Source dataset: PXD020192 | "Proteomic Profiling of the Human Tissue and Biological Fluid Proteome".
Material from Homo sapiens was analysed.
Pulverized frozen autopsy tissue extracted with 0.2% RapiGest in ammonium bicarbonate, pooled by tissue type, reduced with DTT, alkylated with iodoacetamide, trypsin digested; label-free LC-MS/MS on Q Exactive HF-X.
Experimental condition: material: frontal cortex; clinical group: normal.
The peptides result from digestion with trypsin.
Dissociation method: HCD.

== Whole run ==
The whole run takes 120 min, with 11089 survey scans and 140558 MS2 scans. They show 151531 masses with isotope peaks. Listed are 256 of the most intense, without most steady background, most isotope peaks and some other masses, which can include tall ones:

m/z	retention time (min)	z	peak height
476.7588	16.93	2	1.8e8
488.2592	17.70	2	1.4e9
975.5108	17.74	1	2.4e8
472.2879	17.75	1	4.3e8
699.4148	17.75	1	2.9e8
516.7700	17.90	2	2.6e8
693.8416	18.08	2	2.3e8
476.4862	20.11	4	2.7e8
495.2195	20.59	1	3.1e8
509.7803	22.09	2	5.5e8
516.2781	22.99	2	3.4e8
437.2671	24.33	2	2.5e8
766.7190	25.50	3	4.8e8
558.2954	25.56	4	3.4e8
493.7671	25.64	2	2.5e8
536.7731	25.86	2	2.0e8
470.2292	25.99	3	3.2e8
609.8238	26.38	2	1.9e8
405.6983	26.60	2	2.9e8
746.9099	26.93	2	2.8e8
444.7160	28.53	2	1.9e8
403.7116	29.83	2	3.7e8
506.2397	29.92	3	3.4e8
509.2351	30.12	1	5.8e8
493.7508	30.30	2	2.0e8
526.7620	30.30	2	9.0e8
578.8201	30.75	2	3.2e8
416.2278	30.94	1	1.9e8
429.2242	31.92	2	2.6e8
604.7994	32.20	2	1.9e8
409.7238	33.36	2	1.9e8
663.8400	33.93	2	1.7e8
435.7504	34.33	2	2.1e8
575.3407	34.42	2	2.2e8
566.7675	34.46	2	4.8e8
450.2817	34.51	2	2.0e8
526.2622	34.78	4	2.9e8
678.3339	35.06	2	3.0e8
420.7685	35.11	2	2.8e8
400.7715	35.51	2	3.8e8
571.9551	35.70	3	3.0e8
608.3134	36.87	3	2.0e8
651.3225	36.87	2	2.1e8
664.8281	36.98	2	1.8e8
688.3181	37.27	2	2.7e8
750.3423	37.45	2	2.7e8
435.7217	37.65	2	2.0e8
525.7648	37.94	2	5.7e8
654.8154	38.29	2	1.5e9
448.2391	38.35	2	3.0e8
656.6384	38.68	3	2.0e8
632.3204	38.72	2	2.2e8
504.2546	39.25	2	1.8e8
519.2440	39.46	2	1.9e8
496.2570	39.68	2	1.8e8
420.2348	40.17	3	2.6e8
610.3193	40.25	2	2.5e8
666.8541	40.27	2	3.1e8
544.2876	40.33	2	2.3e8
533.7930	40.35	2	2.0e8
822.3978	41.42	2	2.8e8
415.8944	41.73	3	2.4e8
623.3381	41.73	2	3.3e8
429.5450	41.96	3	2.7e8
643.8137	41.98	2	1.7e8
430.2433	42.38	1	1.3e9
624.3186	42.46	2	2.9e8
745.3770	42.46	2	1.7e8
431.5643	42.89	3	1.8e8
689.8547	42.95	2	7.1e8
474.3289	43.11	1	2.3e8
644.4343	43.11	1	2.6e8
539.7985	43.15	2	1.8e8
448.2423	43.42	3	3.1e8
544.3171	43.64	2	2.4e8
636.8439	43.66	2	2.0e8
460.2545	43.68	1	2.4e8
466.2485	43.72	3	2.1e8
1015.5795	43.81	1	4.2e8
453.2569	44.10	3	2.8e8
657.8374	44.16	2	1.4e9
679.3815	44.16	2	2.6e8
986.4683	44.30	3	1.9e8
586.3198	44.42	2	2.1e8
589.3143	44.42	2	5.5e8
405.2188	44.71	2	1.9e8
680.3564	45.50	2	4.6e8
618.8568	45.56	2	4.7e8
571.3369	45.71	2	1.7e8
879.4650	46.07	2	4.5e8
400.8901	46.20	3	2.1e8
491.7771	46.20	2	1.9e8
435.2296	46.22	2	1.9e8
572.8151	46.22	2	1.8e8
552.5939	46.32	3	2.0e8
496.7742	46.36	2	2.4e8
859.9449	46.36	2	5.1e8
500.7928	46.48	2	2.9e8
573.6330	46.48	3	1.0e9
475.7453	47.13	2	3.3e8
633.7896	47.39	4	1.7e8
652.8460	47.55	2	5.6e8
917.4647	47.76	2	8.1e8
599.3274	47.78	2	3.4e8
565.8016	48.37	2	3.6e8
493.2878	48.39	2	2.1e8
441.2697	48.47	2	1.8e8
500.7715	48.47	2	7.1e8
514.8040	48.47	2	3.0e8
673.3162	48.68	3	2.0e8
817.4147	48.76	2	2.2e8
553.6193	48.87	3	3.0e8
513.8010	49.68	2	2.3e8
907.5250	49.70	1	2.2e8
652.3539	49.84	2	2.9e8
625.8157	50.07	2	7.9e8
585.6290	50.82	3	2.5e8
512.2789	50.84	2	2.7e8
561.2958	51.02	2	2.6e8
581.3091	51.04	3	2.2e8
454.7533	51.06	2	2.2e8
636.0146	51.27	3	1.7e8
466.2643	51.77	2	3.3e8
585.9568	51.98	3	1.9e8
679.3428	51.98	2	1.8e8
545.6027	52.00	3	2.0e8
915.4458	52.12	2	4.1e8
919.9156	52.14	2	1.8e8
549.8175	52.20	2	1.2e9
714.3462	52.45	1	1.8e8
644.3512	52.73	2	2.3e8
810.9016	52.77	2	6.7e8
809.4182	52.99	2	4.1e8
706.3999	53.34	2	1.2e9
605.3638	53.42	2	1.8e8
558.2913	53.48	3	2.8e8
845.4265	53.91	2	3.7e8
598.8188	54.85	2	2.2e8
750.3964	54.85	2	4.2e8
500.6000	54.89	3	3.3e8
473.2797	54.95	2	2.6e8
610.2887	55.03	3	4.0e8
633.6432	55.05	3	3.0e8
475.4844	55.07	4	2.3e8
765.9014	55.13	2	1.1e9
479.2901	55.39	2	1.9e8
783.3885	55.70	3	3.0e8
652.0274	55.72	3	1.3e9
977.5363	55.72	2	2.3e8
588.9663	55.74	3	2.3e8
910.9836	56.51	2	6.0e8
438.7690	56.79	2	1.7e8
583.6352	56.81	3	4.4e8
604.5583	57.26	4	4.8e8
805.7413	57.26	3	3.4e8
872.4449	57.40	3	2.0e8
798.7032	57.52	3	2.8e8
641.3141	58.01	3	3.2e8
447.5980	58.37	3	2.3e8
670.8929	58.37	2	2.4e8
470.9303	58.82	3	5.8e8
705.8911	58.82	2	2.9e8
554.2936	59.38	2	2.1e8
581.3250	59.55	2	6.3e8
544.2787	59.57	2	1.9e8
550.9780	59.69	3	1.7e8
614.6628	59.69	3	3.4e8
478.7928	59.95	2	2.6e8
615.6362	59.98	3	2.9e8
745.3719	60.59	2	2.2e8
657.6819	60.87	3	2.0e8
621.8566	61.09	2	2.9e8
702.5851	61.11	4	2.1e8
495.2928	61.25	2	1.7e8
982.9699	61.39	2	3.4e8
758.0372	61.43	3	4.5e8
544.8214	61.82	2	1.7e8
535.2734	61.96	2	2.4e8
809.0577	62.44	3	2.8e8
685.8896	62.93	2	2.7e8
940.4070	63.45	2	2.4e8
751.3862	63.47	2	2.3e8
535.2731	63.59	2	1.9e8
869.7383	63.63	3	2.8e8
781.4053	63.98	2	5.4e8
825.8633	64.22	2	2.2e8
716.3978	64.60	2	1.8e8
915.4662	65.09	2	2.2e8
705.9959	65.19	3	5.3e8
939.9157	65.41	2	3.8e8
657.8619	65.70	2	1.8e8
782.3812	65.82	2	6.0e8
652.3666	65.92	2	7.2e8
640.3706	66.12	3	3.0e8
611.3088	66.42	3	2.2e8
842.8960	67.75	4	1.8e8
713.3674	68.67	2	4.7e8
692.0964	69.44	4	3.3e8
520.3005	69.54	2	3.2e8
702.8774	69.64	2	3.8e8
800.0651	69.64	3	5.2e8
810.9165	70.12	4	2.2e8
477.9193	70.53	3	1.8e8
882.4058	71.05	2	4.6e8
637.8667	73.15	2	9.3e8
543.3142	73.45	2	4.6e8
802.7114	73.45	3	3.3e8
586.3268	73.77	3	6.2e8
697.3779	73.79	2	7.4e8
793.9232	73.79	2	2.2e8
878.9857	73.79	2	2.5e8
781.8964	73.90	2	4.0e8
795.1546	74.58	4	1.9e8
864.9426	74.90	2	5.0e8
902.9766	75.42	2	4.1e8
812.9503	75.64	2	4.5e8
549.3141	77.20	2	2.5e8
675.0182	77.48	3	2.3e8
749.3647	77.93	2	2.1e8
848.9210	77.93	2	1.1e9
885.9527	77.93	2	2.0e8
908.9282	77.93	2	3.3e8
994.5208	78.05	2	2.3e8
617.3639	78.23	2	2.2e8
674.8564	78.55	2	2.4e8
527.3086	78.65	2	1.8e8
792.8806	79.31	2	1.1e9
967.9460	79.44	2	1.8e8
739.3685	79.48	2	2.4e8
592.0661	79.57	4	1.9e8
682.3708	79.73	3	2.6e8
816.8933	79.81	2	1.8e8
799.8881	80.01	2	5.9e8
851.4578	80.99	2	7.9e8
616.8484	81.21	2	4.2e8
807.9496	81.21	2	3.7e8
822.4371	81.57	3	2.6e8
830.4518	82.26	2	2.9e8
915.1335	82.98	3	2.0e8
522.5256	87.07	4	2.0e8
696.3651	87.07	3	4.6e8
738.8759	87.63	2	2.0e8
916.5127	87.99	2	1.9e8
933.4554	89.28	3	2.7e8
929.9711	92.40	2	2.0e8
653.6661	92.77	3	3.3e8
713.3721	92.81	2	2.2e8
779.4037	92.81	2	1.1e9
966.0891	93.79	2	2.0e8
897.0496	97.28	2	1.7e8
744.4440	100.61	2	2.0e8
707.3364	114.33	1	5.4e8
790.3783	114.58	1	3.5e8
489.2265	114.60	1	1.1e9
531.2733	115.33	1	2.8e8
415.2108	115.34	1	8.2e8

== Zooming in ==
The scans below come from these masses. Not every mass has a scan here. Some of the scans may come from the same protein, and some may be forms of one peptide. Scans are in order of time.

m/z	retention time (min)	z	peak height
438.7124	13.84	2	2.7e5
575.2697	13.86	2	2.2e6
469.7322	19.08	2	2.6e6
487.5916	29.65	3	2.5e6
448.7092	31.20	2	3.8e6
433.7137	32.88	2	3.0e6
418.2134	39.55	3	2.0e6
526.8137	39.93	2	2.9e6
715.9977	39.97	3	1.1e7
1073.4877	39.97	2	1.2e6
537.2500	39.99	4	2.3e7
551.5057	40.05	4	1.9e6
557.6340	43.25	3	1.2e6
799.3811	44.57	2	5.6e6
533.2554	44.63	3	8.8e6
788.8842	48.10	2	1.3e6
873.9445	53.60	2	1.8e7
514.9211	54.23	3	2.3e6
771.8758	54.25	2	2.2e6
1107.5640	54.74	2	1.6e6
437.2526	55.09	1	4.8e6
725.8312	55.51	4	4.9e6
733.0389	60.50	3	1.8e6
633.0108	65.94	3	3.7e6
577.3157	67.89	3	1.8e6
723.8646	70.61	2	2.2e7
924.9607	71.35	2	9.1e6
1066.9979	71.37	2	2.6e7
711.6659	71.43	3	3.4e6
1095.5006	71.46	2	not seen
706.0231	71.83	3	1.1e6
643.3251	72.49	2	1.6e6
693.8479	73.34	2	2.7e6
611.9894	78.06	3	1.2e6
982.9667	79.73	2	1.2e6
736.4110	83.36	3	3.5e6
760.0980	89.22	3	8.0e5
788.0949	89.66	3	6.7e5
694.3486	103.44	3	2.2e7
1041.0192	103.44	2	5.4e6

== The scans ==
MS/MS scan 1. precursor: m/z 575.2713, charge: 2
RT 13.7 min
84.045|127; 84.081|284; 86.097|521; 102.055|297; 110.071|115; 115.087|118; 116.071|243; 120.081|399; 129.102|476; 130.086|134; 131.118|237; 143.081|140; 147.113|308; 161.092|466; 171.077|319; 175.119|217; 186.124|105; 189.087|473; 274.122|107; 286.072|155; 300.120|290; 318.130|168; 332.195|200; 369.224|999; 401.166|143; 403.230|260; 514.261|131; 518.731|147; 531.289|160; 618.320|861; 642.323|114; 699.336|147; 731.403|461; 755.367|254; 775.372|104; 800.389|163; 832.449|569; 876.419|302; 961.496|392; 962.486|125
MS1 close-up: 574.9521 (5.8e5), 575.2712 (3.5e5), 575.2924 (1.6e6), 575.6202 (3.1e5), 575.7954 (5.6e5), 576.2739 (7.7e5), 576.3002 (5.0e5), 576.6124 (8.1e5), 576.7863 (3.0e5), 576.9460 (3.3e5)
Sequence: LC[Carbamidomethyl]TGHEYAAK, probability 90%
Peaks accounted for: 147.113 [y1+] | 775.372 [y7+] | 876.419 [y8+] | 518.731 [y9++] | 274.122 [b2+] | 129.102 [y1-H2O+] | 130.086 [y1-NH3+] | 84.045 [imm E-H2O] | 84.081 [imm K-NH3] | 86.097 [imm L/I] | 102.055 [imm E] | 110.071 [imm H]

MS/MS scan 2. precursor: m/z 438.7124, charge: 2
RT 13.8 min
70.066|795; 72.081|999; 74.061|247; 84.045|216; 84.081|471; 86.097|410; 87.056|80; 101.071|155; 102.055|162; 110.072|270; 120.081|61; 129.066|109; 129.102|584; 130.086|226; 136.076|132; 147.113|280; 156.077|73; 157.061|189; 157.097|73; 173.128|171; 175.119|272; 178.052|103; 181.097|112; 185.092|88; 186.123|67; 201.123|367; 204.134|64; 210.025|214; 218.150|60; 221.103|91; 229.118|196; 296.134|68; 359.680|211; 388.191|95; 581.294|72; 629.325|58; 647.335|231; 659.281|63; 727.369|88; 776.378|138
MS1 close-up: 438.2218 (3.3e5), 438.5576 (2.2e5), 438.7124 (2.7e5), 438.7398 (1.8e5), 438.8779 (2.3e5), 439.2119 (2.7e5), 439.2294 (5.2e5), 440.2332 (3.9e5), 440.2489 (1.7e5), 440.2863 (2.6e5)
Sequence: TGHEYAAK, probability 99%
Peaks accounted for: 147.113 [y1+] | 218.150 [y2+] | 581.294 [y5+] | 359.680 [y6++] | 388.191 [y7++] | 296.134 [b3+] | 659.281 [b6+] | 129.102 [y1-H2O+] | 130.086 [y1-NH3+] | 201.123 [y2-NH3+] | 74.061 [a1+] | 84.045 [imm E-H2O] | 84.081 [imm K-NH3] | 102.055 [imm E] | 110.072 [imm H] | 136.076 [imm Y]

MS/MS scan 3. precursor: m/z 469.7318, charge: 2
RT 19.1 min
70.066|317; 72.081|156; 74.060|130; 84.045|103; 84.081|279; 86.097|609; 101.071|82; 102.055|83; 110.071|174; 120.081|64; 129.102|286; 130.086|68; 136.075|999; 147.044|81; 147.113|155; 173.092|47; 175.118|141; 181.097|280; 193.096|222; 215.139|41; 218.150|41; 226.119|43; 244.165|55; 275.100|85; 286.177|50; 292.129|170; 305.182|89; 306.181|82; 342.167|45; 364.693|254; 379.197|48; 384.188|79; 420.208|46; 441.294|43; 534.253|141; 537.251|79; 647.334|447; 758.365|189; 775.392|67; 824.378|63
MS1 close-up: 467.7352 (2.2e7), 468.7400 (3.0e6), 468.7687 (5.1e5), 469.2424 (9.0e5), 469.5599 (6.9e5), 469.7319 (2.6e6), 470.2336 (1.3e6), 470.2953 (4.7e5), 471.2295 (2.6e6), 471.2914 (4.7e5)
Sequence: YQLNDSAK, probability 99%
Peaks accounted for: 147.113 [y1+] | 218.150 [y2+] | 305.182 [y3+] | 420.208 [y4+] | 534.253 [y5+] | 647.334 [y6+] | 775.392 [y7+] | 292.129 [b2+] | 129.102 [y1-H2O+] | 130.086 [y1-NH3+] | 758.365 [y7-NH3+] | 379.197 [y7-H2O++] | 275.100 [b2-NH3+] | 84.045 [imm Q-NH3] | 84.081 [imm K-NH3] | 86.097 [imm L/I] | 101.071 [imm Q] | 136.075 [imm Y]

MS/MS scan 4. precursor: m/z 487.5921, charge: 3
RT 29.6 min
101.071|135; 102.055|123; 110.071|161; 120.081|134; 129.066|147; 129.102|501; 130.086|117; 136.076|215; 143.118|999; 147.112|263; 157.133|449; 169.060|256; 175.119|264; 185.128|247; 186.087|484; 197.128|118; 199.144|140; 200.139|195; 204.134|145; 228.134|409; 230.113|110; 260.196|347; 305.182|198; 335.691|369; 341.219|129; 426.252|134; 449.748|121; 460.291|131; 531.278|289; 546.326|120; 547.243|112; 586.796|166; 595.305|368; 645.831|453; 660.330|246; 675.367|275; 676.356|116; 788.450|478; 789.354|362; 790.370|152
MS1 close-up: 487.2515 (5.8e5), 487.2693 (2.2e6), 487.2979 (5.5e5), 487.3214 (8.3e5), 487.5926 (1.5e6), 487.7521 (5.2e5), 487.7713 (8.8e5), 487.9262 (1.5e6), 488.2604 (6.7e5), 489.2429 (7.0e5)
Sequence: [Carbamidomethyl]-LTQYIDGQGRPR, probability 80%
Peaks accounted for: 175.119 [y1+] | 335.691 [y6++] | 449.748 [y8++] | 531.278 [y9++] | 645.831 [y11++] | 595.305 [b10++] | 143.118 [a1+] | 101.071 [imm Q] | 136.076 [imm Y]

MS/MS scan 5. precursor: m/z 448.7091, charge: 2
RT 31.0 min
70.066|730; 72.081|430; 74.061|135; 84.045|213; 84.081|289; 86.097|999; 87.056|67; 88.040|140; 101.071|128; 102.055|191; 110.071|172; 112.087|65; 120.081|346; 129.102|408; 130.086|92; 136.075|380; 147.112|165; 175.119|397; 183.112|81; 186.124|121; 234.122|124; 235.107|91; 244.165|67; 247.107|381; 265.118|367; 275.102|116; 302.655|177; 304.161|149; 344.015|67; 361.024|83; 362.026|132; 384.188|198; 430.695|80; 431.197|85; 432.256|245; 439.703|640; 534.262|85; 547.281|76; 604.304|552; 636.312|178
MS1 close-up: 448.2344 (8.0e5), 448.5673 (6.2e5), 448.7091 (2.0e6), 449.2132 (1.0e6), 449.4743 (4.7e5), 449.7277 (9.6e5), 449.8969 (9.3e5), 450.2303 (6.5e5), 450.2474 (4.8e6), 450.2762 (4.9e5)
Sequence: EYGDKER, probability 99%
Peaks accounted for: 175.119 [y1+] | 304.161 [y2+] | 432.256 [y3+] | 547.281 [y4+] | 604.304 [y5+] | 302.655 [y5++] | 384.188 [y6++] | 275.102 [b2-H2O+] | 102.055 [a1+] | 265.118 [a2+] | 439.703 [precursor-H2O++] | 84.045 [imm E-H2O] | 84.081 [imm K-NH3] | 88.040 [imm D] | 112.087 [imm R-NH3] | 136.075 [imm Y]

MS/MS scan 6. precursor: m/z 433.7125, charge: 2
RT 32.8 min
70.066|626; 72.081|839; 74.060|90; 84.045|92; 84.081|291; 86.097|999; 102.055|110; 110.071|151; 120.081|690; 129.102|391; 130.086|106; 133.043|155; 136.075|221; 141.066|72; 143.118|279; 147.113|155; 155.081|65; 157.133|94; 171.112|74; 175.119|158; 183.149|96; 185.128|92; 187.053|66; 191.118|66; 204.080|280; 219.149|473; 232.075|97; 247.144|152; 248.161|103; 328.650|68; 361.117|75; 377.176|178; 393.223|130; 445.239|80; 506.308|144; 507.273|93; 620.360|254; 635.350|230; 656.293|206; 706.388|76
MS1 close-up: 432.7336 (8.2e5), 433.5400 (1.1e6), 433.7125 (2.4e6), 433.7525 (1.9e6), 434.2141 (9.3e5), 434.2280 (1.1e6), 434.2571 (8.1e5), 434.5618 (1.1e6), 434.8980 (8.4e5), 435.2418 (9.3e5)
Sequence: C[Carbamidomethyl]AEIFAR, probability 99%
Peaks accounted for: 175.119 [y1+] | 393.223 [y3+] | 506.308 [y4+] | 635.350 [y5+] | 706.388 [y6+] | 232.075 [b2+] | 361.117 [b3+] | 133.043 [a1+] | 204.080 [a2+] | 84.045 [imm E-H2O] | 86.097 [imm L/I] | 102.055 [imm E] | 120.081 [imm F]

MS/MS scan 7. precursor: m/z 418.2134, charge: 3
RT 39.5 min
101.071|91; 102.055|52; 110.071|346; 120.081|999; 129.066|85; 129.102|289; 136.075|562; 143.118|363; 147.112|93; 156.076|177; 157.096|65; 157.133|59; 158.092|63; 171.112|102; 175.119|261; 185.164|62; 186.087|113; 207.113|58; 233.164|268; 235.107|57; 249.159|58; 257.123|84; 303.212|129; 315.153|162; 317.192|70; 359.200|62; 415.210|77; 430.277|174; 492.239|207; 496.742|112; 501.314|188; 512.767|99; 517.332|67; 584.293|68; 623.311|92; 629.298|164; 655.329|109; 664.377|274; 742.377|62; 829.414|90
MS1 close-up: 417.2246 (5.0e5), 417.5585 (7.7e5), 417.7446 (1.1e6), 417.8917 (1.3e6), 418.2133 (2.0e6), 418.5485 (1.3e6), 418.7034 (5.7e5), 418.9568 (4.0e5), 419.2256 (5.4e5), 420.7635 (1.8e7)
Sequence: FIYSLHSTER, probability 99%
Peaks accounted for: 175.119 [y1+] | 492.239 [y4+] | 629.298 [y5+] | 315.153 [y5++] | 742.377 [y6+] | 829.414 [y7+] | 415.210 [y7++] | 496.742 [y8++] | 158.092 [y1-NH3+] | 233.164 [a2+] | 102.055 [imm E] | 110.071 [imm H] | 120.081 [imm F] | 136.075 [imm Y]

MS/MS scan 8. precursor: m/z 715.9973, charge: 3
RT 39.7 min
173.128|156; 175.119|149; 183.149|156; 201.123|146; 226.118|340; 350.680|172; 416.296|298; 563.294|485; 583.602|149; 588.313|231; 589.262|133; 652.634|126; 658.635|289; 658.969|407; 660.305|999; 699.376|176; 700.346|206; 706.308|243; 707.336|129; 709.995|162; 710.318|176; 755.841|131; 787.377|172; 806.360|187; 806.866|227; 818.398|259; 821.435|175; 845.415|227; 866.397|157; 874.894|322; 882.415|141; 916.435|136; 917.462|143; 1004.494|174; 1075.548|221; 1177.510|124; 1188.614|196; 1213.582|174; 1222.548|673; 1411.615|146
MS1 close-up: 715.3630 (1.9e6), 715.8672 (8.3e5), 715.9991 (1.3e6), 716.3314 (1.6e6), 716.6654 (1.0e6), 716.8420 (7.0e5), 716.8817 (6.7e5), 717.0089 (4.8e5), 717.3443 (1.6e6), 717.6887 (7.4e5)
Sequence: ATPQHTVSFTC[Carbamidomethyl]ESHGFSPR, probability 99%
Peaks accounted for: 175.119 [y1+] | 563.294 [y5+] | 700.346 [y6+] | 350.680 [y6++] | 787.377 [y7+] | 916.435 [y8+] | 1177.510 [y10+] | 589.262 [y10++] | 1411.615 [y12+] | 706.308 [y12++] | 755.841 [y13++] | 806.360 [y14++] | 874.894 [y15++] | 658.635 [y17+++] | 866.397 [y15-NH3++] | 709.995 [precursor-H2O+++] | 710.318 [precursor-NH3+++] | 658.969 [y17+++ isotope] | 806.866 [y14++ isotope]

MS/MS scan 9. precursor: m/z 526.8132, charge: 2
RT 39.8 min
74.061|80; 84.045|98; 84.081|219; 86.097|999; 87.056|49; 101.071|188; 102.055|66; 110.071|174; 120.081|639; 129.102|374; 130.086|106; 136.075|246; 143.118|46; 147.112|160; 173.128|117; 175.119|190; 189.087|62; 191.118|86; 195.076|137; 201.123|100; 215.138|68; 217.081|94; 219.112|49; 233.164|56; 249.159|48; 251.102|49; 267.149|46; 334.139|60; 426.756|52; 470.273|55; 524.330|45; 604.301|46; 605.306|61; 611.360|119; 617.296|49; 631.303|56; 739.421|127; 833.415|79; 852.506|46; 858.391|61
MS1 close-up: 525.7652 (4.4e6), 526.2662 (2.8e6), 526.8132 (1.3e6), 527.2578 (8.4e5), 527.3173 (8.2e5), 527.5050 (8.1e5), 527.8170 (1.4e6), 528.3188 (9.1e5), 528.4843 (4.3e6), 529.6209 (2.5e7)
Sequence: LSIQSHVIR, probability 99%
Peaks accounted for: 175.119 [y1+] | 524.330 [y4+] | 611.360 [y5+] | 739.421 [y6+] | 852.506 [y7+] | 426.756 [y7++] | 470.273 [y8++] | 201.123 [b2+] | 173.128 [a2+] | 84.045 [imm Q-NH3] | 86.097 [imm L/I] | 101.071 [imm Q] | 110.071 [imm H]

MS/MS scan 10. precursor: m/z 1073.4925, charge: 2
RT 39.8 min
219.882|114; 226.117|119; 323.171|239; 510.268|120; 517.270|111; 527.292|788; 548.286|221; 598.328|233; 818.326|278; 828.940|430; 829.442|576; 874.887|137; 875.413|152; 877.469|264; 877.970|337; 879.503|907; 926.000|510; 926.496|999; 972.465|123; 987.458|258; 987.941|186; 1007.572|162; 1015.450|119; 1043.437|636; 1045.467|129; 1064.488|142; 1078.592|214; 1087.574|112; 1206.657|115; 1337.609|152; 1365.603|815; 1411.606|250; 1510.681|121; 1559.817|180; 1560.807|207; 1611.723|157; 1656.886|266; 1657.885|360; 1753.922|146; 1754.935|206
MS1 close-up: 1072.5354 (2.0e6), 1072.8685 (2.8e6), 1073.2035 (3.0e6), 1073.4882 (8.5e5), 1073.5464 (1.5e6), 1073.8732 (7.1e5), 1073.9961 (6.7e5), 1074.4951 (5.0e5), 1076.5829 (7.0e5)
Sequence: ATPQHTVSFTC[Carbamidomethyl]ESHGFSPR, probability 90%
Peaks accounted for: 1411.606 [y12+] | 1510.681 [y13+] | 1611.723 [y14+] | 874.887 [y15++] | 987.458 [y17++] | 1064.488 [precursor-H2O++]
Looks chimeric with: YSEATEHPGAPPQPPPPQQQAQPALAPPSAR, charge 3, m/z 1072.54; its peaks: 527.292 [y5+] | 598.328 [y6+] | 818.326 [b7+] | 879.503 [y9+] | 1043.437 [b10+] | 1206.657 [y12+] | 1365.603 [b13+] | 1656.886 [y16+]

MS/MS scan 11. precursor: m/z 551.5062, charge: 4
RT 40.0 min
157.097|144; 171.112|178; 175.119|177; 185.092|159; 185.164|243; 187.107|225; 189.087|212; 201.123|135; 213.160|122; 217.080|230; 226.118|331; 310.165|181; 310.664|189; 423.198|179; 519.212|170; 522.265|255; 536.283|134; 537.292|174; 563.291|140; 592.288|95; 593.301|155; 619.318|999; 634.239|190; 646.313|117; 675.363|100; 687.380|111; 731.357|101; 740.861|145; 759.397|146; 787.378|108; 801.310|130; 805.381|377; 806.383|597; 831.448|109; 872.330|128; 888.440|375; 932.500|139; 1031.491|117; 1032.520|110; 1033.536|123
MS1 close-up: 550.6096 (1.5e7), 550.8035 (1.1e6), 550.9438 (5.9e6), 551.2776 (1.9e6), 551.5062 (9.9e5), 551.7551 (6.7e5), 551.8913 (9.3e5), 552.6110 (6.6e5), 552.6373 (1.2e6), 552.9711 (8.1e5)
Sequence: [Carbamidomethyl]-ATPQHTVSFTC[Carbamidomethyl]ESHGFSPR, probability 30% or ATPQH[Carbamidomethyl]TVSFTC[Carbamidomethyl]ESHGFSPR, probability 5%
The fragments leave the site open.
Peaks accounted for (top candidate): 175.119 [y1+] | 563.291 [y5+] | 787.378 [y7+] | 592.288 [b5+]

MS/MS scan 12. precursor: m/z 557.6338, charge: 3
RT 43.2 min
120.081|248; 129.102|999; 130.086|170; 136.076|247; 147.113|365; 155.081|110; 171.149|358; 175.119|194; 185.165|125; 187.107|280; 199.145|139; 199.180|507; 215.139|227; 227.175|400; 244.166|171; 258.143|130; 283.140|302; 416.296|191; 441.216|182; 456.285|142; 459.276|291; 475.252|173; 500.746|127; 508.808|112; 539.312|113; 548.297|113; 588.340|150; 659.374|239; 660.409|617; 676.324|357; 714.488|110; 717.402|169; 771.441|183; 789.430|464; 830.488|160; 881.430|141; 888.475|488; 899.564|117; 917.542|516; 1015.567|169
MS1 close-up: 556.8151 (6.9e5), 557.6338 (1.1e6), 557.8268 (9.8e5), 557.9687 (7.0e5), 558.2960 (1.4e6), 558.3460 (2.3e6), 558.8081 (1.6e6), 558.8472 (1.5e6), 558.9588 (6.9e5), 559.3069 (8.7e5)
Sequence: ELHRFESIAIAQEK, probability 90%
Peaks accounted for: 147.113 [y1+] | 475.252 [y4+] | 588.340 [y5+] | 659.374 [y6+] | 129.102 [y1-H2O+] | 130.086 [y1-NH3+] | 258.143 [y2-H2O+] | 881.430 [b7-H2O+] | 441.216 [b7-H2O++] | 215.139 [a2+] | 120.081 [imm F]

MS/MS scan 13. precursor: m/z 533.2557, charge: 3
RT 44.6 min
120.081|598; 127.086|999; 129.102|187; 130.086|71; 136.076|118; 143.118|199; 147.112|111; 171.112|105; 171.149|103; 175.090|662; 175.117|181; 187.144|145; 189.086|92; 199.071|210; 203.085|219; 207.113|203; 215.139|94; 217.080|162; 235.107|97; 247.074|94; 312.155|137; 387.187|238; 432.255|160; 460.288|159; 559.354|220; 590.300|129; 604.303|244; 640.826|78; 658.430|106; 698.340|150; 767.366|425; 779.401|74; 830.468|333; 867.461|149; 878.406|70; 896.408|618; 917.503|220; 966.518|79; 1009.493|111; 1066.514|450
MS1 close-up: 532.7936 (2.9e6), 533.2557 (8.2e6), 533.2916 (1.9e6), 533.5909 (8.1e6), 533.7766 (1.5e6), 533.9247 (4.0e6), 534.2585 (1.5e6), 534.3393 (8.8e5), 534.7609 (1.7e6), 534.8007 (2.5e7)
Compared with scan 5, this peptide measures about 701.34 Da heavier. The peaks in common include scan 5's y1+, y3+ and y5+.
Sequence: AMDTLGIEYGDKER, probability 99%
Peaks accounted for: 175.117 [y1+] | 432.255 [y3+] | 604.303 [y5+] | 767.366 [y6+] | 896.408 [y7+] | 1009.493 [y8+] | 1066.514 [y9+] | 590.300 [y10++] | 640.826 [y11++] | 698.340 [y12++] | 203.085 [b2+] | 878.406 [y7-H2O+] | 175.090 [a2+] | 143.118 [internal LG-CO] | 171.112 [internal LG] | 187.144 [internal TL-CO] | 189.086 [internal DT-CO] | 199.071 [internal DT-H2O] | 215.139 [internal TL] | 217.080 [internal DT] | 247.074 [internal MD] | 387.187 [internal DTLG] | 136.076 [imm Y]

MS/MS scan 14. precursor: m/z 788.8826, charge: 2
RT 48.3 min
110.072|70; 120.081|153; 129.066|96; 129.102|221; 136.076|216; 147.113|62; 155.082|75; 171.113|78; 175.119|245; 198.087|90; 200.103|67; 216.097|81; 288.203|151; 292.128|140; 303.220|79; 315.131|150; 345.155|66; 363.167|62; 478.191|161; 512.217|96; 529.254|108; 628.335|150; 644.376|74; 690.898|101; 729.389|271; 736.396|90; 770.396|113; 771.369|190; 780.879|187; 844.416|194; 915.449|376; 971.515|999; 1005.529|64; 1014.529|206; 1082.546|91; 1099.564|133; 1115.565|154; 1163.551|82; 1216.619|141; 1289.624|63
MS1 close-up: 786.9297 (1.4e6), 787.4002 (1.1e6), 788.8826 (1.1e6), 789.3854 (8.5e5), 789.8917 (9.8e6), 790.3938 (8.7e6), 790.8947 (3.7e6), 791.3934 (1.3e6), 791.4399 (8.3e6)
Sequence: GAADYQPTEQDILR, probability 99%
Peaks accounted for: 175.119 [y1+] | 288.203 [y2+] | 644.376 [y5+] | 971.515 [y8+] | 1099.564 [y9+] | 129.066 [b2+] | 200.103 [b3+] | 315.131 [b4+] | 478.191 [b5+] | 1082.546 [y9-NH3+] | 136.076 [imm Y]

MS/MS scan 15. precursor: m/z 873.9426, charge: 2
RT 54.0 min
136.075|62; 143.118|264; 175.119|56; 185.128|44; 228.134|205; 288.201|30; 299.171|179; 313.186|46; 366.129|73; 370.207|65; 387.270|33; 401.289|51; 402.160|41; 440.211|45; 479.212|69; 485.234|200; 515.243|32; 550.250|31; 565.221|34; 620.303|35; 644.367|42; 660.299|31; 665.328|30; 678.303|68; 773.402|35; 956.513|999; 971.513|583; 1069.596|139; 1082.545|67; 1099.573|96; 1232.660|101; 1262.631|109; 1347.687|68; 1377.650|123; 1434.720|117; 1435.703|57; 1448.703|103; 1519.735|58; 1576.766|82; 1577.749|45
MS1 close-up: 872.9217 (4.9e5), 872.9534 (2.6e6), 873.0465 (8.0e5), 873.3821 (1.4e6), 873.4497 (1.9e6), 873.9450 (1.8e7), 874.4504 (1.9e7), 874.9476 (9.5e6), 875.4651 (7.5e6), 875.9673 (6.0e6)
Relative to scan 14, the neutral mass is about 170.12 Da heavier. Recurring here: scan 14's y1+, y2+, y5+, y8+ and y9+.
Sequence: [Carbamidomethyl]-IGAADYQPTEQDILR, probability 85%
Peaks accounted for: 175.119 [y1+] | 288.201 [y2+] | 401.289 [y3+] | 644.367 [y5+] | 773.402 [y6+] | 971.513 [y8+] | 1099.573 [y9+] | 1262.631 [y10+] | 1377.650 [y11+] | 1448.703 [y12+] | 1519.735 [y13+] | 1576.766 [y14+] | 228.134 [b2+] | 299.171 [b3+] | 370.207 [b4+] | 485.234 [b5+] | 1082.545 [y9-NH3+] | 143.118 [a1+] | 136.075 [imm Y]

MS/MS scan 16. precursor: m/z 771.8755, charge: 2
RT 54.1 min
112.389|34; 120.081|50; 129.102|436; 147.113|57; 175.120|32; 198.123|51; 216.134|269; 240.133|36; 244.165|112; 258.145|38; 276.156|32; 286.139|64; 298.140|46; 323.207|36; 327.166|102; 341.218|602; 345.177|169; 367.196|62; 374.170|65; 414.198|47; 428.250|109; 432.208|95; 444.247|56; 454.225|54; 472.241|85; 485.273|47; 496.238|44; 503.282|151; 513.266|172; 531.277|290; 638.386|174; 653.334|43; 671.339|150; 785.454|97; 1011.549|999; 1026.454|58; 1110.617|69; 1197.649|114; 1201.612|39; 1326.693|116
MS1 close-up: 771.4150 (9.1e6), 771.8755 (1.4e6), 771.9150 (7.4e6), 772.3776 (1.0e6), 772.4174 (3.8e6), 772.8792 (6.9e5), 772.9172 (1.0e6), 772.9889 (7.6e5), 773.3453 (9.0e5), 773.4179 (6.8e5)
Sequence: DRYDSFIELQEK, probability 90%
Peaks accounted for: 147.113 [y1+] | 276.156 [y2+] | 1026.454 [b8+] | 129.102 [y1-H2O+] | 258.145 [y2-H2O+] | 120.081 [imm F]
Looks chimeric with: SKESVPEFPLSPPK, charge 2, m/z 771.42; its peaks: 216.134 [b2+] | 244.165 [y2+] | 341.218 [y3+] | 345.177 [b3+] | 428.250 [y4+] | 432.208 [b4+] | 531.277 [b5+] | 638.386 [y6+] | 785.454 [y7+] | 1011.549 [y9+] | 1110.617 [y10+] | 1197.649 [y11+] | 1201.612 [b11+] | 1326.693 [y12+]

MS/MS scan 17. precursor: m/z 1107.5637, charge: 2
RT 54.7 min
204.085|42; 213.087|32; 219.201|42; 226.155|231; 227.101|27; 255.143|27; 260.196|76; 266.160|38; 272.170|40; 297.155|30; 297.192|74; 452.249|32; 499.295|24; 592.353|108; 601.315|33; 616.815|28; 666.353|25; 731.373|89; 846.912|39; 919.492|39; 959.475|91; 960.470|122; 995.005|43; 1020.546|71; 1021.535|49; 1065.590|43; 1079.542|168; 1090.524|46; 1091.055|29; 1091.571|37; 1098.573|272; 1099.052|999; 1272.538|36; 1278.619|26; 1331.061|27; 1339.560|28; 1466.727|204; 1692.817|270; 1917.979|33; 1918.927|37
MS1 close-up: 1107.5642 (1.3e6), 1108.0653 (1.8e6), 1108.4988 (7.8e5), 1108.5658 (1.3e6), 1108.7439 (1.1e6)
Sequence: QPAPKPEPSFSEYASVQVPR, probability 90%
Peaks accounted for: 272.170 [y2+] | 499.295 [y4+] | 919.492 [y8+] | 1466.727 [y13+] | 1692.817 [y15+] | 846.912 [y15++] | 1917.979 [y17+] | 959.475 [y17++] | 995.005 [y18++] | 297.155 [b3+] | 1079.542 [b10+] | 255.143 [y2-NH3+] | 731.373 [b7-NH3+] | 1278.619 [b12-NH3+] | 1098.573 [precursor-H2O++] | 1099.052 [precursor-NH3++] | 226.155 [internal PK] | 227.101 [internal PE] | 297.192 [internal APK] | 452.249 [internal PKPE]

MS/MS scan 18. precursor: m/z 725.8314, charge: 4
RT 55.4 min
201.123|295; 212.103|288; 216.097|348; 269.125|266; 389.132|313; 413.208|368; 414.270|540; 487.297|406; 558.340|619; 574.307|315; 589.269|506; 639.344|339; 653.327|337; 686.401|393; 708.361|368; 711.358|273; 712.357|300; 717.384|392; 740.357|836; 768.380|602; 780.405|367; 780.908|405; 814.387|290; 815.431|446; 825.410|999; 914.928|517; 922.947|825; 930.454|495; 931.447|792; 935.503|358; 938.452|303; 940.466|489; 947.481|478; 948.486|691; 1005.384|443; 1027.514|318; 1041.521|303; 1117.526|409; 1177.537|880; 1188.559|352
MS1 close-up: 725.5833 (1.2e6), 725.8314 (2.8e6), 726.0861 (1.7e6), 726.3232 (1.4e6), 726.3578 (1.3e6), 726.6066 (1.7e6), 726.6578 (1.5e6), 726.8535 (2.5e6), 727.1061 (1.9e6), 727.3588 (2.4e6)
Sequence: GPN[Deamidated]GASAGVAAQHSQC[Carbamidomethyl]FAAWYGHC[Carbamidomethyl]PGLK, probability 50% or GPNGASAGVAAQHSQC[Carbamidomethyl]FAAWYGHC[Carbamidomethyl]PGLK with an M+1 precursor, probability 15% or GPNGASAGVAAQ[Deamidated]HSQC[Carbamidomethyl]FAAWYGHC[Carbamidomethyl]PGLK, probability 10% or GPNGASAGVAAQHSQ[Deamidated]C[Carbamidomethyl]FAAWYGHC[Carbamidomethyl]PGLK, probability 10%
Peaks accounted for (top candidate): 414.270 [y4+] | 711.358 [y6+] | 768.380 [y7+] | 931.447 [y8+] | 1117.526 [y9+] | 1188.559 [y10+]

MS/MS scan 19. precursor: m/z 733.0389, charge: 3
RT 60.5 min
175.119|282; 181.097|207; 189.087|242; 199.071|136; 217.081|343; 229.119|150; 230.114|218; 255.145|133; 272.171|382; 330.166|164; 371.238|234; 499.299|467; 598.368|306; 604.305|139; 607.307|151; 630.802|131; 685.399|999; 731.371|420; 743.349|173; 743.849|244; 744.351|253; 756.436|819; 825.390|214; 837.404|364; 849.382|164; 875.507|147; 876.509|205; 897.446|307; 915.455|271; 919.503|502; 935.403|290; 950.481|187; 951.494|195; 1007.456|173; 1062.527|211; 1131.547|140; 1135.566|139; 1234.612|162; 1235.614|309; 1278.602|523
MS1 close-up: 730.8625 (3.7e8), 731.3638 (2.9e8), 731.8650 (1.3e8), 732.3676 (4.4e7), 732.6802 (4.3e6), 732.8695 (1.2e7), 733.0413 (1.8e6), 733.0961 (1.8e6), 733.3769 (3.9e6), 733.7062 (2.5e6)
Against scan 17, the neutral mass is about 17.02 Da lighter. Recurring here: that scan's y2+, y4+ and y8+. Shifted by that mass: that scan's b10+ to 1062.527.
Sequence: [Gln->pyro-Glu]-QPAPKPEPSFSEYASVQVPR, probability 99%
Peaks accounted for: 175.119 [y1+] | 272.171 [y2+] | 371.238 [y3+] | 499.299 [y4+] | 598.368 [y5+] | 685.399 [y6+] | 756.436 [y7+] | 919.503 [y8+] | 1135.566 [y10+] | 731.371 [b7+] | 915.455 [b9+] | 1062.527 [b10+] | 1278.602 [b12+] | 255.145 [y2-NH3+] | 950.481 [y17-H2O++] | 897.446 [b9-H2O+] | 1131.547 [b11-H2O+] | 630.802 [b12-H2O++] | 181.097 [a2+] | 189.087 [internal SE-CO] | 199.071 [internal SE-H2O] | 217.081 [internal SE]

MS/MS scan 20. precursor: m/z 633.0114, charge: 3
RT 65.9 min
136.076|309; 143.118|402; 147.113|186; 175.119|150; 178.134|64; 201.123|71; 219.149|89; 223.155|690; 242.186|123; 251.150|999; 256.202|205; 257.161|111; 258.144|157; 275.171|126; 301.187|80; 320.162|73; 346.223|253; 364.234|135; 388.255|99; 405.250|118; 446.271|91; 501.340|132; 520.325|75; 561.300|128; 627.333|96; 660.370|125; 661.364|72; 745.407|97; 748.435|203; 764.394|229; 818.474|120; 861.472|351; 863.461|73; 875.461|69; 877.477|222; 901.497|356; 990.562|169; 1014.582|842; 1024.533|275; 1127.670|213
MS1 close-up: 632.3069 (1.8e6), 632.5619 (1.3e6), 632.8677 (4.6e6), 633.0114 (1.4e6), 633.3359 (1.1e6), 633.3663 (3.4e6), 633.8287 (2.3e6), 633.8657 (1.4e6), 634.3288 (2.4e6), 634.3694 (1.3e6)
Sequence: [Carbamidomethyl]-ILQDIASGSHPFSQVLK, probability 25% or ILQDIASGSH[Carbamidomethyl]PFSQVLK, probability 10%
The fragments leave the site open.
Peaks accounted for (top candidate): 147.113 [y1+] | 818.474 [y7+] | 242.186 [y2-H2O+] | 143.118 [a1+] | 256.202 [a2+] | 627.333 [precursor-NH3+++]

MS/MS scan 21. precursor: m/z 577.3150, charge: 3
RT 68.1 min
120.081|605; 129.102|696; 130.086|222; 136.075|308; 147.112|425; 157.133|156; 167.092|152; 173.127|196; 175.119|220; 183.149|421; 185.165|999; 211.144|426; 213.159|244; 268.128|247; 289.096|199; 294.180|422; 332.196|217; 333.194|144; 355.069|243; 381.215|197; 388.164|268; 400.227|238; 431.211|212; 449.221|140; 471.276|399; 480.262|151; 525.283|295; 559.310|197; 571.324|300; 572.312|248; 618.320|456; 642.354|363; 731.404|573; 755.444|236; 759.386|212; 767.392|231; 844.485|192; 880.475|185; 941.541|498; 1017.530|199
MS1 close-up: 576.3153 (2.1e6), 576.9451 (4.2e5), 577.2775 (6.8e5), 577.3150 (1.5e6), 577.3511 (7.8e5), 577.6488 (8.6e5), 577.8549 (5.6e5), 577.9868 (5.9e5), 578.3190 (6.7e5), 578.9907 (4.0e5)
Sequence: VIC[Carbamidomethyl]QVLHLGTVTDFK, probability 90%
Peaks accounted for: 147.112 [y1+] | 294.180 [y2+] | 767.392 [y7+] | 880.475 [y8+] | 1017.530 [y9+] | 759.386 [y13++] | 213.159 [b2+] | 129.102 [y1-H2O+] | 130.086 [y1-NH3+] | 185.165 [a2+] | 388.164 [internal C[Carbamidomethyl]QV] | 120.081 [imm F]

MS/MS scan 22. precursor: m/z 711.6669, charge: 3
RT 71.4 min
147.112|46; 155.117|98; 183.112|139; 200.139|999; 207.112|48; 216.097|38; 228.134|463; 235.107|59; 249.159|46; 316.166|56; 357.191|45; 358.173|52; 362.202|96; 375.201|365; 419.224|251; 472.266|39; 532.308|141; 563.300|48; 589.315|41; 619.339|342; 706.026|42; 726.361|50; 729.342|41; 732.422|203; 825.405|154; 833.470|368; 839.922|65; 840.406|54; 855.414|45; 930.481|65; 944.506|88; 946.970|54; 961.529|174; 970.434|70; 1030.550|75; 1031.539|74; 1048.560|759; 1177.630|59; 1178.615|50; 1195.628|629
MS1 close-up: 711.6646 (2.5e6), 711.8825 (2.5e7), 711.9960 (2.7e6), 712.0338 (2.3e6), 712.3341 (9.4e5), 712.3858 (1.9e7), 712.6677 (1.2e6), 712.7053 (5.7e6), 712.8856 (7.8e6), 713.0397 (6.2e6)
Sequence: LGESVQDLSSFDEYSSELK, probability 90%
Peaks accounted for: 147.112 [y1+] | 563.300 [y5+] | 726.361 [y6+] | 855.414 [y7+] | 970.434 [y8+] | 729.342 [b7+] | 825.405 [b8-NH3+]
Looks chimeric with: NLFSQTLSLGSQK, charge 2, m/z 711.88; its peaks: 228.134 [b2+] | 362.202 [y3+] | 375.201 [b3+] | 419.224 [y4+] | 532.308 [y5+] | 619.339 [y6+] | 732.422 [y7+] | 833.470 [y8+] | 961.529 [y9+] | 1048.560 [y10+] | 1195.628 [y11+]

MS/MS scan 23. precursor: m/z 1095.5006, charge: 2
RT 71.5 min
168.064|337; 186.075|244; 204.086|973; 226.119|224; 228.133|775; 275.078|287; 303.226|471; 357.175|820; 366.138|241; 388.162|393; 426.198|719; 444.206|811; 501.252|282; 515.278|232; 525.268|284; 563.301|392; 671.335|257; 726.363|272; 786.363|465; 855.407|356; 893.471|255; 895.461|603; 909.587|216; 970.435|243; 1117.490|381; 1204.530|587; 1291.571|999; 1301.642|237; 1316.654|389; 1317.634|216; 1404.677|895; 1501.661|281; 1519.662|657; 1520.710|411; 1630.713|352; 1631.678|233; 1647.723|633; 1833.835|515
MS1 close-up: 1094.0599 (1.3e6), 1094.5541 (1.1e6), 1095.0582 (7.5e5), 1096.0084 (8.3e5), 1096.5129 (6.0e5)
Against scan 22, the neutral mass is about 57.01 Da heavier. Shared peaks include scan 22's y5+, y6+, y7+ and y8+. Shifted by that mass: that scan's b7+ to 786.363.
Sequence: [Carbamidomethyl]-LGESVQDLSSFDEYSSELK, probability 75%
Peaks accounted for: 563.301 [y5+] | 726.363 [y6+] | 855.407 [y7+] | 970.435 [y8+] | 1117.490 [y9+] | 1204.530 [y10+] | 1291.571 [y11+] | 1519.662 [y13+] | 1647.723 [y14+] | 1833.835 [y16+] | 228.133 [b2+] | 357.175 [b3+] | 444.206 [b4+] | 671.335 [b6+] | 786.363 [b7+] | 1501.661 [y13-H2O+] | 1630.713 [y14-NH3+] | 426.198 [b4-H2O+] | 525.268 [b5-H2O+]

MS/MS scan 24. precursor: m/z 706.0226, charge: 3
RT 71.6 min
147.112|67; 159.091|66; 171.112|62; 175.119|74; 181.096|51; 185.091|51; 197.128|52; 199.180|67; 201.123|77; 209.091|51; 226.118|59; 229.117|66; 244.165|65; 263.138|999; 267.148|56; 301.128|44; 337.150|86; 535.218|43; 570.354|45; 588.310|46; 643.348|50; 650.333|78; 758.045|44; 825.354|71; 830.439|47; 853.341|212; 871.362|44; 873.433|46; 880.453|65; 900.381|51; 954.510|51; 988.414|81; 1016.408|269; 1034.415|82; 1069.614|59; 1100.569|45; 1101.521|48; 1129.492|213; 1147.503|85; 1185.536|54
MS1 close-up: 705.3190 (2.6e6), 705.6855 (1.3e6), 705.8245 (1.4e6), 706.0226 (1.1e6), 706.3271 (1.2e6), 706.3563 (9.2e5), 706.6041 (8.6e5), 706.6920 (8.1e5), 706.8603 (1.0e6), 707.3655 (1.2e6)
Sequence: [Carbamidomethyl]-NLENGALQPSDLDRNKM[Oxidation]K, probability 15% or NLENGALQPSDLDRNK[Carbamidomethyl]M[Oxidation]K, probability 10% or ISPGYSVTRTFSSC[Carbamidomethyl]SAVAPK with an M+1 precursor, probability 5%
Peaks accounted for (top candidate): 147.112 [y1+] | 267.148 [b2-H2O+]

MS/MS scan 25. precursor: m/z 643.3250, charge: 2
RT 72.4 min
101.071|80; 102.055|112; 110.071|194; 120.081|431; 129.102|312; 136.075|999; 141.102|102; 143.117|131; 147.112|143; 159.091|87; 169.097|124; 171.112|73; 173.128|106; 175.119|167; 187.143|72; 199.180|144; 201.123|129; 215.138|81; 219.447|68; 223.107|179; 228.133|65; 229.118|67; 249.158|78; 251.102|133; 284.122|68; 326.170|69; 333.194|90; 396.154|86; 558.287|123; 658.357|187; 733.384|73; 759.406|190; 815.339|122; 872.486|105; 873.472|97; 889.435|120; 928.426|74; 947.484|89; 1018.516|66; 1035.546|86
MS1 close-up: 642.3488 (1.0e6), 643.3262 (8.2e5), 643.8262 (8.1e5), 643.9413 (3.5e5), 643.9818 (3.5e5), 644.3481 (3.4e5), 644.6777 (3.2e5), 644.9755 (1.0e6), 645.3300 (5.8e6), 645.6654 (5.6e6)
Sequence: YSYLTPDLWK, probability 99%
Peaks accounted for: 147.112 [y1+] | 333.194 [y2+] | 658.357 [y5+] | 759.406 [y6+] | 872.486 [y7+] | 1035.546 [y8+] | 251.102 [b2+] | 129.102 [y1-H2O+] | 1018.516 [y8-NH3+] | 396.154 [b3-H2O+] | 223.107 [a2+] | 187.143 [internal LT-CO] | 201.123 [internal DL-CO] | 215.138 [internal LT] | 229.118 [internal DL] | 326.170 [internal PDL] | 136.075 [imm Y] | 159.091 [imm W]

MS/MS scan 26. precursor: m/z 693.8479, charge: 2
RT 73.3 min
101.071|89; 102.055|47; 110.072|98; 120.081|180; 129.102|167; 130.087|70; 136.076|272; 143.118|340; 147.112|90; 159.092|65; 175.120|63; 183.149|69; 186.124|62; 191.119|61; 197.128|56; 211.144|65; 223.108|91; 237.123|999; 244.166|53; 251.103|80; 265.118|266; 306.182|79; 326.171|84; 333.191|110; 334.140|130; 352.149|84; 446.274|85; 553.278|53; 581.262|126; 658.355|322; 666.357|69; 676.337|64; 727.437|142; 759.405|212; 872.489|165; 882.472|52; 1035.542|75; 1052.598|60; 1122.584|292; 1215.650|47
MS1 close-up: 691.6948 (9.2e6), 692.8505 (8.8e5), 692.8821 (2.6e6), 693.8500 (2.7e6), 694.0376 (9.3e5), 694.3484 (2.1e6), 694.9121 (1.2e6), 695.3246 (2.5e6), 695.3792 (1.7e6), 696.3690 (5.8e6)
Against scan 25, this peptide measures about 101.05 Da heavier. Recurring here: scan 25's y1+, y2+, y5+, y6+, y7+ and y8+. Shifted by that mass: that scan's b2+ to 352.149 (b3+ here).
Sequence: TYSYLTPDLWK, probability 99%
Peaks accounted for: 147.112 [y1+] | 333.191 [y2+] | 446.274 [y3+] | 658.355 [y5+] | 759.405 [y6+] | 872.489 [y7+] | 1035.542 [y8+] | 1122.584 [y9+] | 265.118 [b2+] | 352.149 [b3+] | 129.102 [y1-H2O+] | 130.087 [y1-NH3+] | 553.278 [y9-NH3++] | 334.140 [b3-H2O+] | 237.123 [a2+] | 223.108 [internal YS-CO] | 251.103 [internal YS] | 326.171 [internal PDL] | 136.076 [imm Y] | 159.092 [imm W]

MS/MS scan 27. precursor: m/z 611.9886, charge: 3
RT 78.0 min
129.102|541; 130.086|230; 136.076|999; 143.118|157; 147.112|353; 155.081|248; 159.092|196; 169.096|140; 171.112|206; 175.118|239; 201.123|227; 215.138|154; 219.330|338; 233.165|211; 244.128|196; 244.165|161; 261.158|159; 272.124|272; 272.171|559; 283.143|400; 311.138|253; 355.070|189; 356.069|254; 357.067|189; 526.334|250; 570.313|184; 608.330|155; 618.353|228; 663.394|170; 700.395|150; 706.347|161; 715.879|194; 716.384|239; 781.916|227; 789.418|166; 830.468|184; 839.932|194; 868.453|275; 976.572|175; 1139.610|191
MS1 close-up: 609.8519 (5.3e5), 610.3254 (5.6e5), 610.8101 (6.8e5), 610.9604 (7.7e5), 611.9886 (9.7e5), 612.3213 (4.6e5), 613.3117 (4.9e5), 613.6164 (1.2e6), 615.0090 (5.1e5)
Sequence: DGVYFLYEALHGPPKK, probability 90%
Peaks accounted for: 147.112 [y1+] | 526.334 [y5+] | 663.394 [y6+] | 976.572 [y9+] | 1139.610 [y10+] | 570.313 [y10++] | 700.395 [y12++] | 781.916 [y13++] | 272.124 [b3+] | 129.102 [y1-H2O+] | 130.086 [y1-NH3+] | 618.353 [y11-NH3++] | 244.128 [a3+] | 136.076 [imm Y]

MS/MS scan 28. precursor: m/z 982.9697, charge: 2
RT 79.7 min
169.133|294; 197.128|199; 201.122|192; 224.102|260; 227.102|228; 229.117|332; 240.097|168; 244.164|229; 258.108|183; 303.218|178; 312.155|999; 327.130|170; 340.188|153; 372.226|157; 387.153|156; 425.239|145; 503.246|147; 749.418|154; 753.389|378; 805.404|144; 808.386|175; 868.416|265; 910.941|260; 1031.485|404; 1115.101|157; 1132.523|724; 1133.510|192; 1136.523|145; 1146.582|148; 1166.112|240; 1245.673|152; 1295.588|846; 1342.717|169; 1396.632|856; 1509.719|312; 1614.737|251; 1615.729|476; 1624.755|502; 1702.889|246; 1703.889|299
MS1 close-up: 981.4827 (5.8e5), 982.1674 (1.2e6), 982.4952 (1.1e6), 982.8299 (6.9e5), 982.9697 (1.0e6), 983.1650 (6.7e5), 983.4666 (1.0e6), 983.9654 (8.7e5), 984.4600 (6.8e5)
Sequence: GSPVDLTYTYDHLGDSPK, probability 99%
Peaks accounted for: 244.164 [y2+] | 503.246 [y5+] | 753.389 [y7+] | 868.416 [y8+] | 1031.485 [y9+] | 1132.523 [y10+] | 1295.588 [y11+] | 1396.632 [y12+] | 1509.719 [y13+] | 1624.755 [y14+] | 910.941 [y16++] | 224.102 [b3-H2O+] | 169.133 [internal PV-CO] | 197.128 [internal PV] | 201.122 [internal DL-CO] | 229.117 [internal DL] | 312.155 [internal PVD] | 425.239 [internal PVDL]

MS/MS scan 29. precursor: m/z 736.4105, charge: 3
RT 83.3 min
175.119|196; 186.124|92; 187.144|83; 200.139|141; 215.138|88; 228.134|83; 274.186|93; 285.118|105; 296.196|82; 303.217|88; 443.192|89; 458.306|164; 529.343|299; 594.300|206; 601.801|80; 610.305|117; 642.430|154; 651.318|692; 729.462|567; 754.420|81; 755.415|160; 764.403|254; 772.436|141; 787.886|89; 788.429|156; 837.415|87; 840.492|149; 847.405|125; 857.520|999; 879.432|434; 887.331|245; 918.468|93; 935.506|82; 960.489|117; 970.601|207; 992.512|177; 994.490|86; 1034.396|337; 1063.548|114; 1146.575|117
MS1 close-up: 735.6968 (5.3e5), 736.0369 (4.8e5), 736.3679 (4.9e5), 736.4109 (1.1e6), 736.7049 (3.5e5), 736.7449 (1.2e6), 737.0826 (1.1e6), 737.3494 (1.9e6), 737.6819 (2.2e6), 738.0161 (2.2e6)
Sequence: [Carbamidomethyl]-QYKPVVYSNTIQSLAAIVR, probability 50% or QYK[Carbamidomethyl]PVVYSNTIQSLAAIVR, probability 25%
The fragments leave the site open.
Peaks accounted for (top candidate): 175.119 [y1+] | 274.186 [y2+] | 458.306 [y4+] | 529.343 [y5+] | 642.430 [y6+] | 729.462 [y7+] | 857.520 [y8+] | 970.601 [y9+] | 772.436 [b6+] | 935.506 [b7+] | 840.492 [y8-NH3+] | 754.420 [b6-H2O+] | 755.415 [b6-NH3+] | 918.468 [b7-NH3+] | 610.305 [b10-H2O++] | 187.144 [internal TI-CO] | 215.138 [internal TI] | 296.196 [internal PVV]

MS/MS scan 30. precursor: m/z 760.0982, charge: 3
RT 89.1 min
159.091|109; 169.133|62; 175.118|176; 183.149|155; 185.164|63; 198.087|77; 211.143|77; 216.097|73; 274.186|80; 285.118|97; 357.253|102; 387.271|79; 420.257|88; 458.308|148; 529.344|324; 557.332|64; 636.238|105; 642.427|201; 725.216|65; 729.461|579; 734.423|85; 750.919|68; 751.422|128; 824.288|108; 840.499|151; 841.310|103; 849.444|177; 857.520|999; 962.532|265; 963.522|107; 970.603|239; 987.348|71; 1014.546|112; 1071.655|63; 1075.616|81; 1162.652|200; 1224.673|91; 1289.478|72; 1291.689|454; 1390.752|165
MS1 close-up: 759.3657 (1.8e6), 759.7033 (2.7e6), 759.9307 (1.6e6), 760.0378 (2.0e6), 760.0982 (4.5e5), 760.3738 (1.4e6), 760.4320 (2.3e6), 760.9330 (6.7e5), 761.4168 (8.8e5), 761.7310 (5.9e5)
Sequence: KQYKPVVYSNTIQSLAAIVR, probability 99%
Peaks accounted for: 175.118 [y1+] | 274.186 [y2+] | 387.271 [y3+] | 458.308 [y4+] | 529.344 [y5+] | 642.427 [y6+] | 729.461 [y7+] | 857.520 [y8+] | 970.603 [y9+] | 1071.655 [y10+] | 840.499 [y8-NH3+] | 420.257 [y8-H2O++] | 198.087 [internal NT-H2O] | 216.097 [internal NT]

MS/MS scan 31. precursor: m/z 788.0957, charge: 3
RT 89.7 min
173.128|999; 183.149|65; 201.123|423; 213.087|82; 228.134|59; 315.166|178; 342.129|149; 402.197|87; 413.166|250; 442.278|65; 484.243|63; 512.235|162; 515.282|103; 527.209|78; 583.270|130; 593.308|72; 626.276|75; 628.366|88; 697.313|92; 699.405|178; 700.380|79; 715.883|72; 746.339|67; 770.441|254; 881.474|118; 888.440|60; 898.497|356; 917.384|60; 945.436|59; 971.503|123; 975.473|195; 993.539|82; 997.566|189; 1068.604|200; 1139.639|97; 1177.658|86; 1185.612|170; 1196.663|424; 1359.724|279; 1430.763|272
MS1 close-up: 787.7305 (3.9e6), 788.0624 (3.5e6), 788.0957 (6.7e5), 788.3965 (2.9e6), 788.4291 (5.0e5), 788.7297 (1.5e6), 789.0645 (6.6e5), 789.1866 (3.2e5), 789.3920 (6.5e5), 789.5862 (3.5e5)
Sequence: AKYEQLLFLAPLSTSEEPLGR, probability 90%
Peaks accounted for: 442.278 [y4+] | 888.440 [y8+] | 975.473 [y9+] | 1185.612 [y11+] | 593.308 [y11++] | 993.539 [b8+] | 1177.658 [b10+]

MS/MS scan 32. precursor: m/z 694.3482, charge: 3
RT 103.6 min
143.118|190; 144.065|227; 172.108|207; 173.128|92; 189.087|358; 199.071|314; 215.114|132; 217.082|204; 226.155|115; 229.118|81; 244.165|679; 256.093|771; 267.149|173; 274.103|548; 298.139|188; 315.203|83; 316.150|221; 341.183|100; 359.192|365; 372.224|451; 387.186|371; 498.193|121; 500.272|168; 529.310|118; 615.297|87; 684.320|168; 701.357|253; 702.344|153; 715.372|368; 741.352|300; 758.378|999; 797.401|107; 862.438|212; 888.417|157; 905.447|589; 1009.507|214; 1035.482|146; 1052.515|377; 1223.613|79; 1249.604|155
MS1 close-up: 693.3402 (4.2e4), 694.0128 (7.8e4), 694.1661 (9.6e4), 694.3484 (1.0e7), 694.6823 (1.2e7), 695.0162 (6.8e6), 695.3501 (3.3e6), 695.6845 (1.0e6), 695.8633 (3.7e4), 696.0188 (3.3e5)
Sequence: GITWKEETLMEYLENPK, probability 90%
Peaks accounted for: 244.165 [y2+] | 905.447 [y14++] | 715.372 [b6+] | 741.352 [b12++] | 226.155 [y2-H2O+] | 341.183 [y3-NH3+] | 143.118 [a2+] | 387.186 [internal KEE] | 529.310 [internal ITWK]

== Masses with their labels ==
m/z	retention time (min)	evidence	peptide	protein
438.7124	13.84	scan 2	TGHEYAAK	CAMK2B
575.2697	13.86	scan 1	LC[Carbamidomethyl]TGHEYAAK	CAMK2B
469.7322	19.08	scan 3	YQLNDSAK	GNAO1
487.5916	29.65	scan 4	[Carbamidomethyl]-LTQYIDGQGRPR (uncertain)	CAMK2B (or a close relative), if the peptide is right
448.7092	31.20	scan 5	EYGDKER	GNAO1
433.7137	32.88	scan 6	C[Carbamidomethyl]AEIFAR	FARSB
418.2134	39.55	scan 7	FIYSLHSTER	TMEM65
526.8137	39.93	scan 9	LSIQSHVIR	PDXK
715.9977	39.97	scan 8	ATPQHTVSFTC[Carbamidomethyl]ESHGFSPR	SIRPA (or a close relative)
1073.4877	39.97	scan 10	ATPQHTVSFTC[Carbamidomethyl]ESHGFSPR	SIRPA (or a close relative)
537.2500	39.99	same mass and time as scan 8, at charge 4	ATPQHTVSFTC[Carbamidomethyl]ESHGFSPR	SIRPA (or a close relative)
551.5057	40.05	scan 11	[Carbamidomethyl]-ATPQHTVSFTC[Carbamidomethyl]ESHGFSPR (only a guess)	SIRPA (or a close relative), if the peptide is right
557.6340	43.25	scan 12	ELHRFESIAIAQEK	TMEM65
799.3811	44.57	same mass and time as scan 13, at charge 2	AMDTLGIEYGDKER	GNAO1
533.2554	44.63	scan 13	AMDTLGIEYGDKER	GNAO1
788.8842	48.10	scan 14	GAADYQPTEQDILR	GNAO1
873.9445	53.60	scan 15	[Carbamidomethyl]-IGAADYQPTEQDILR	GNAO1
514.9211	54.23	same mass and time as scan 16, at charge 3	DRYDSFIELQEK	FARSB
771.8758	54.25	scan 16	DRYDSFIELQEK	FARSB
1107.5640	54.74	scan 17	QPAPKPEPSFSEYASVQVPR	SIRPA
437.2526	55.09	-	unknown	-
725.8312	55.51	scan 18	GPN[Deamidated]GASAGVAAQHSQC[Carbamidomethyl]FAAWYGHC[Carbamidomethyl]PGLK (modification uncertain)	PDHB
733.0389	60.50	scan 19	[Gln->pyro-Glu]-QPAPKPEPSFSEYASVQVPR	SIRPA
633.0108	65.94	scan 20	[Carbamidomethyl]-ILQDIASGSHPFSQVLK (only a guess)	NDUFS1, if the peptide is right
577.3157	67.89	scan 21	VIC[Carbamidomethyl]QVLHLGTVTDFK	CD200
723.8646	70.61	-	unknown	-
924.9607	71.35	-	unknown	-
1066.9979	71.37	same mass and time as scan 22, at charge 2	LGESVQDLSSFDEYSSELK	ATP6V1H
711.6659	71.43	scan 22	LGESVQDLSSFDEYSSELK	ATP6V1H
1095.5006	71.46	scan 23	[Carbamidomethyl]-LGESVQDLSSFDEYSSELK (uncertain)	ATP6V1H, if the peptide is right
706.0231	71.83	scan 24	[Carbamidomethyl]-NLENGALQPSDLDRNKM[Oxidation]K (only a guess)	STK24, if the peptide is right
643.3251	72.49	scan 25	YSYLTPDLWK	RPS2
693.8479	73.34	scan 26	TYSYLTPDLWK	RPS2
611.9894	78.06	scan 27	DGVYFLYEALHGPPKK	ADSS2
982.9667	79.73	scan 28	GSPVDLTYTYDHLGDSPK	NDUFS1
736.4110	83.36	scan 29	[Carbamidomethyl]-QYKPVVYSNTIQSLAAIVR (only a guess)	GNAO1, if the peptide is right
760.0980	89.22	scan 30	KQYKPVVYSNTIQSLAAIVR	GNAO1
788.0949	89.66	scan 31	AKYEQLLFLAPLSTSEEPLGR	AGAP2
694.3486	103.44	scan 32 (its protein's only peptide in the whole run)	GITWKEETLMEYLENPK	CYCS of Equus caballus, a contaminant (rests on one peptide)
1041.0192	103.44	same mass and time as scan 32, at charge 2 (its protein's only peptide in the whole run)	GITWKEETLMEYLENPK	CYCS of Equus caballus, a contaminant (rests on one peptide)

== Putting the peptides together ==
- Scans 1 and 2: 2 peptides of Calcium/calmodulin-dependent protein kinase type II subunit beta (CAMK2B, Q13554). These scans cover residues 34-43 of its 666 residues. Scan 4 may belong here too.
- Scans 3, 5, 13, 14, 15 and 30: 6 peptides of Guanine nucleotide-binding protein G(o) subunit alpha (GNAO1, P09471). These scans cover residues 67-100, 147-154 and 163-177 of its 354 residues. Scan 29 may belong here too.
- Scans 6 and 16: 2 peptides of Phenylalanine--tRNA ligase beta subunit (FARSB, Q9NSD9). These scans cover residues 134-145 and 548-554 of its 589 residues.
- Scans 7 and 12: 2 peptides of Transmembrane protein 65 (TMEM65, Q6PI78). These scans cover residues 75-84 and 90-103 of its 240 residues.
- Scans 8, 10, 17 and 19: 2 peptides of Tyrosine-protein phosphatase non-receptor type substrate 1 (SIRPA, P78324). These scans cover residues 160-178 and 484-503 of its 504 residues. 1 of the peptides could also come from a close relative. Scan 11 may belong here too.
- Scans 25 and 26: 2 peptides of Small ribosomal subunit protein uS5 (RPS2, P15880). These scans cover residues 247-257 of its 293 residues.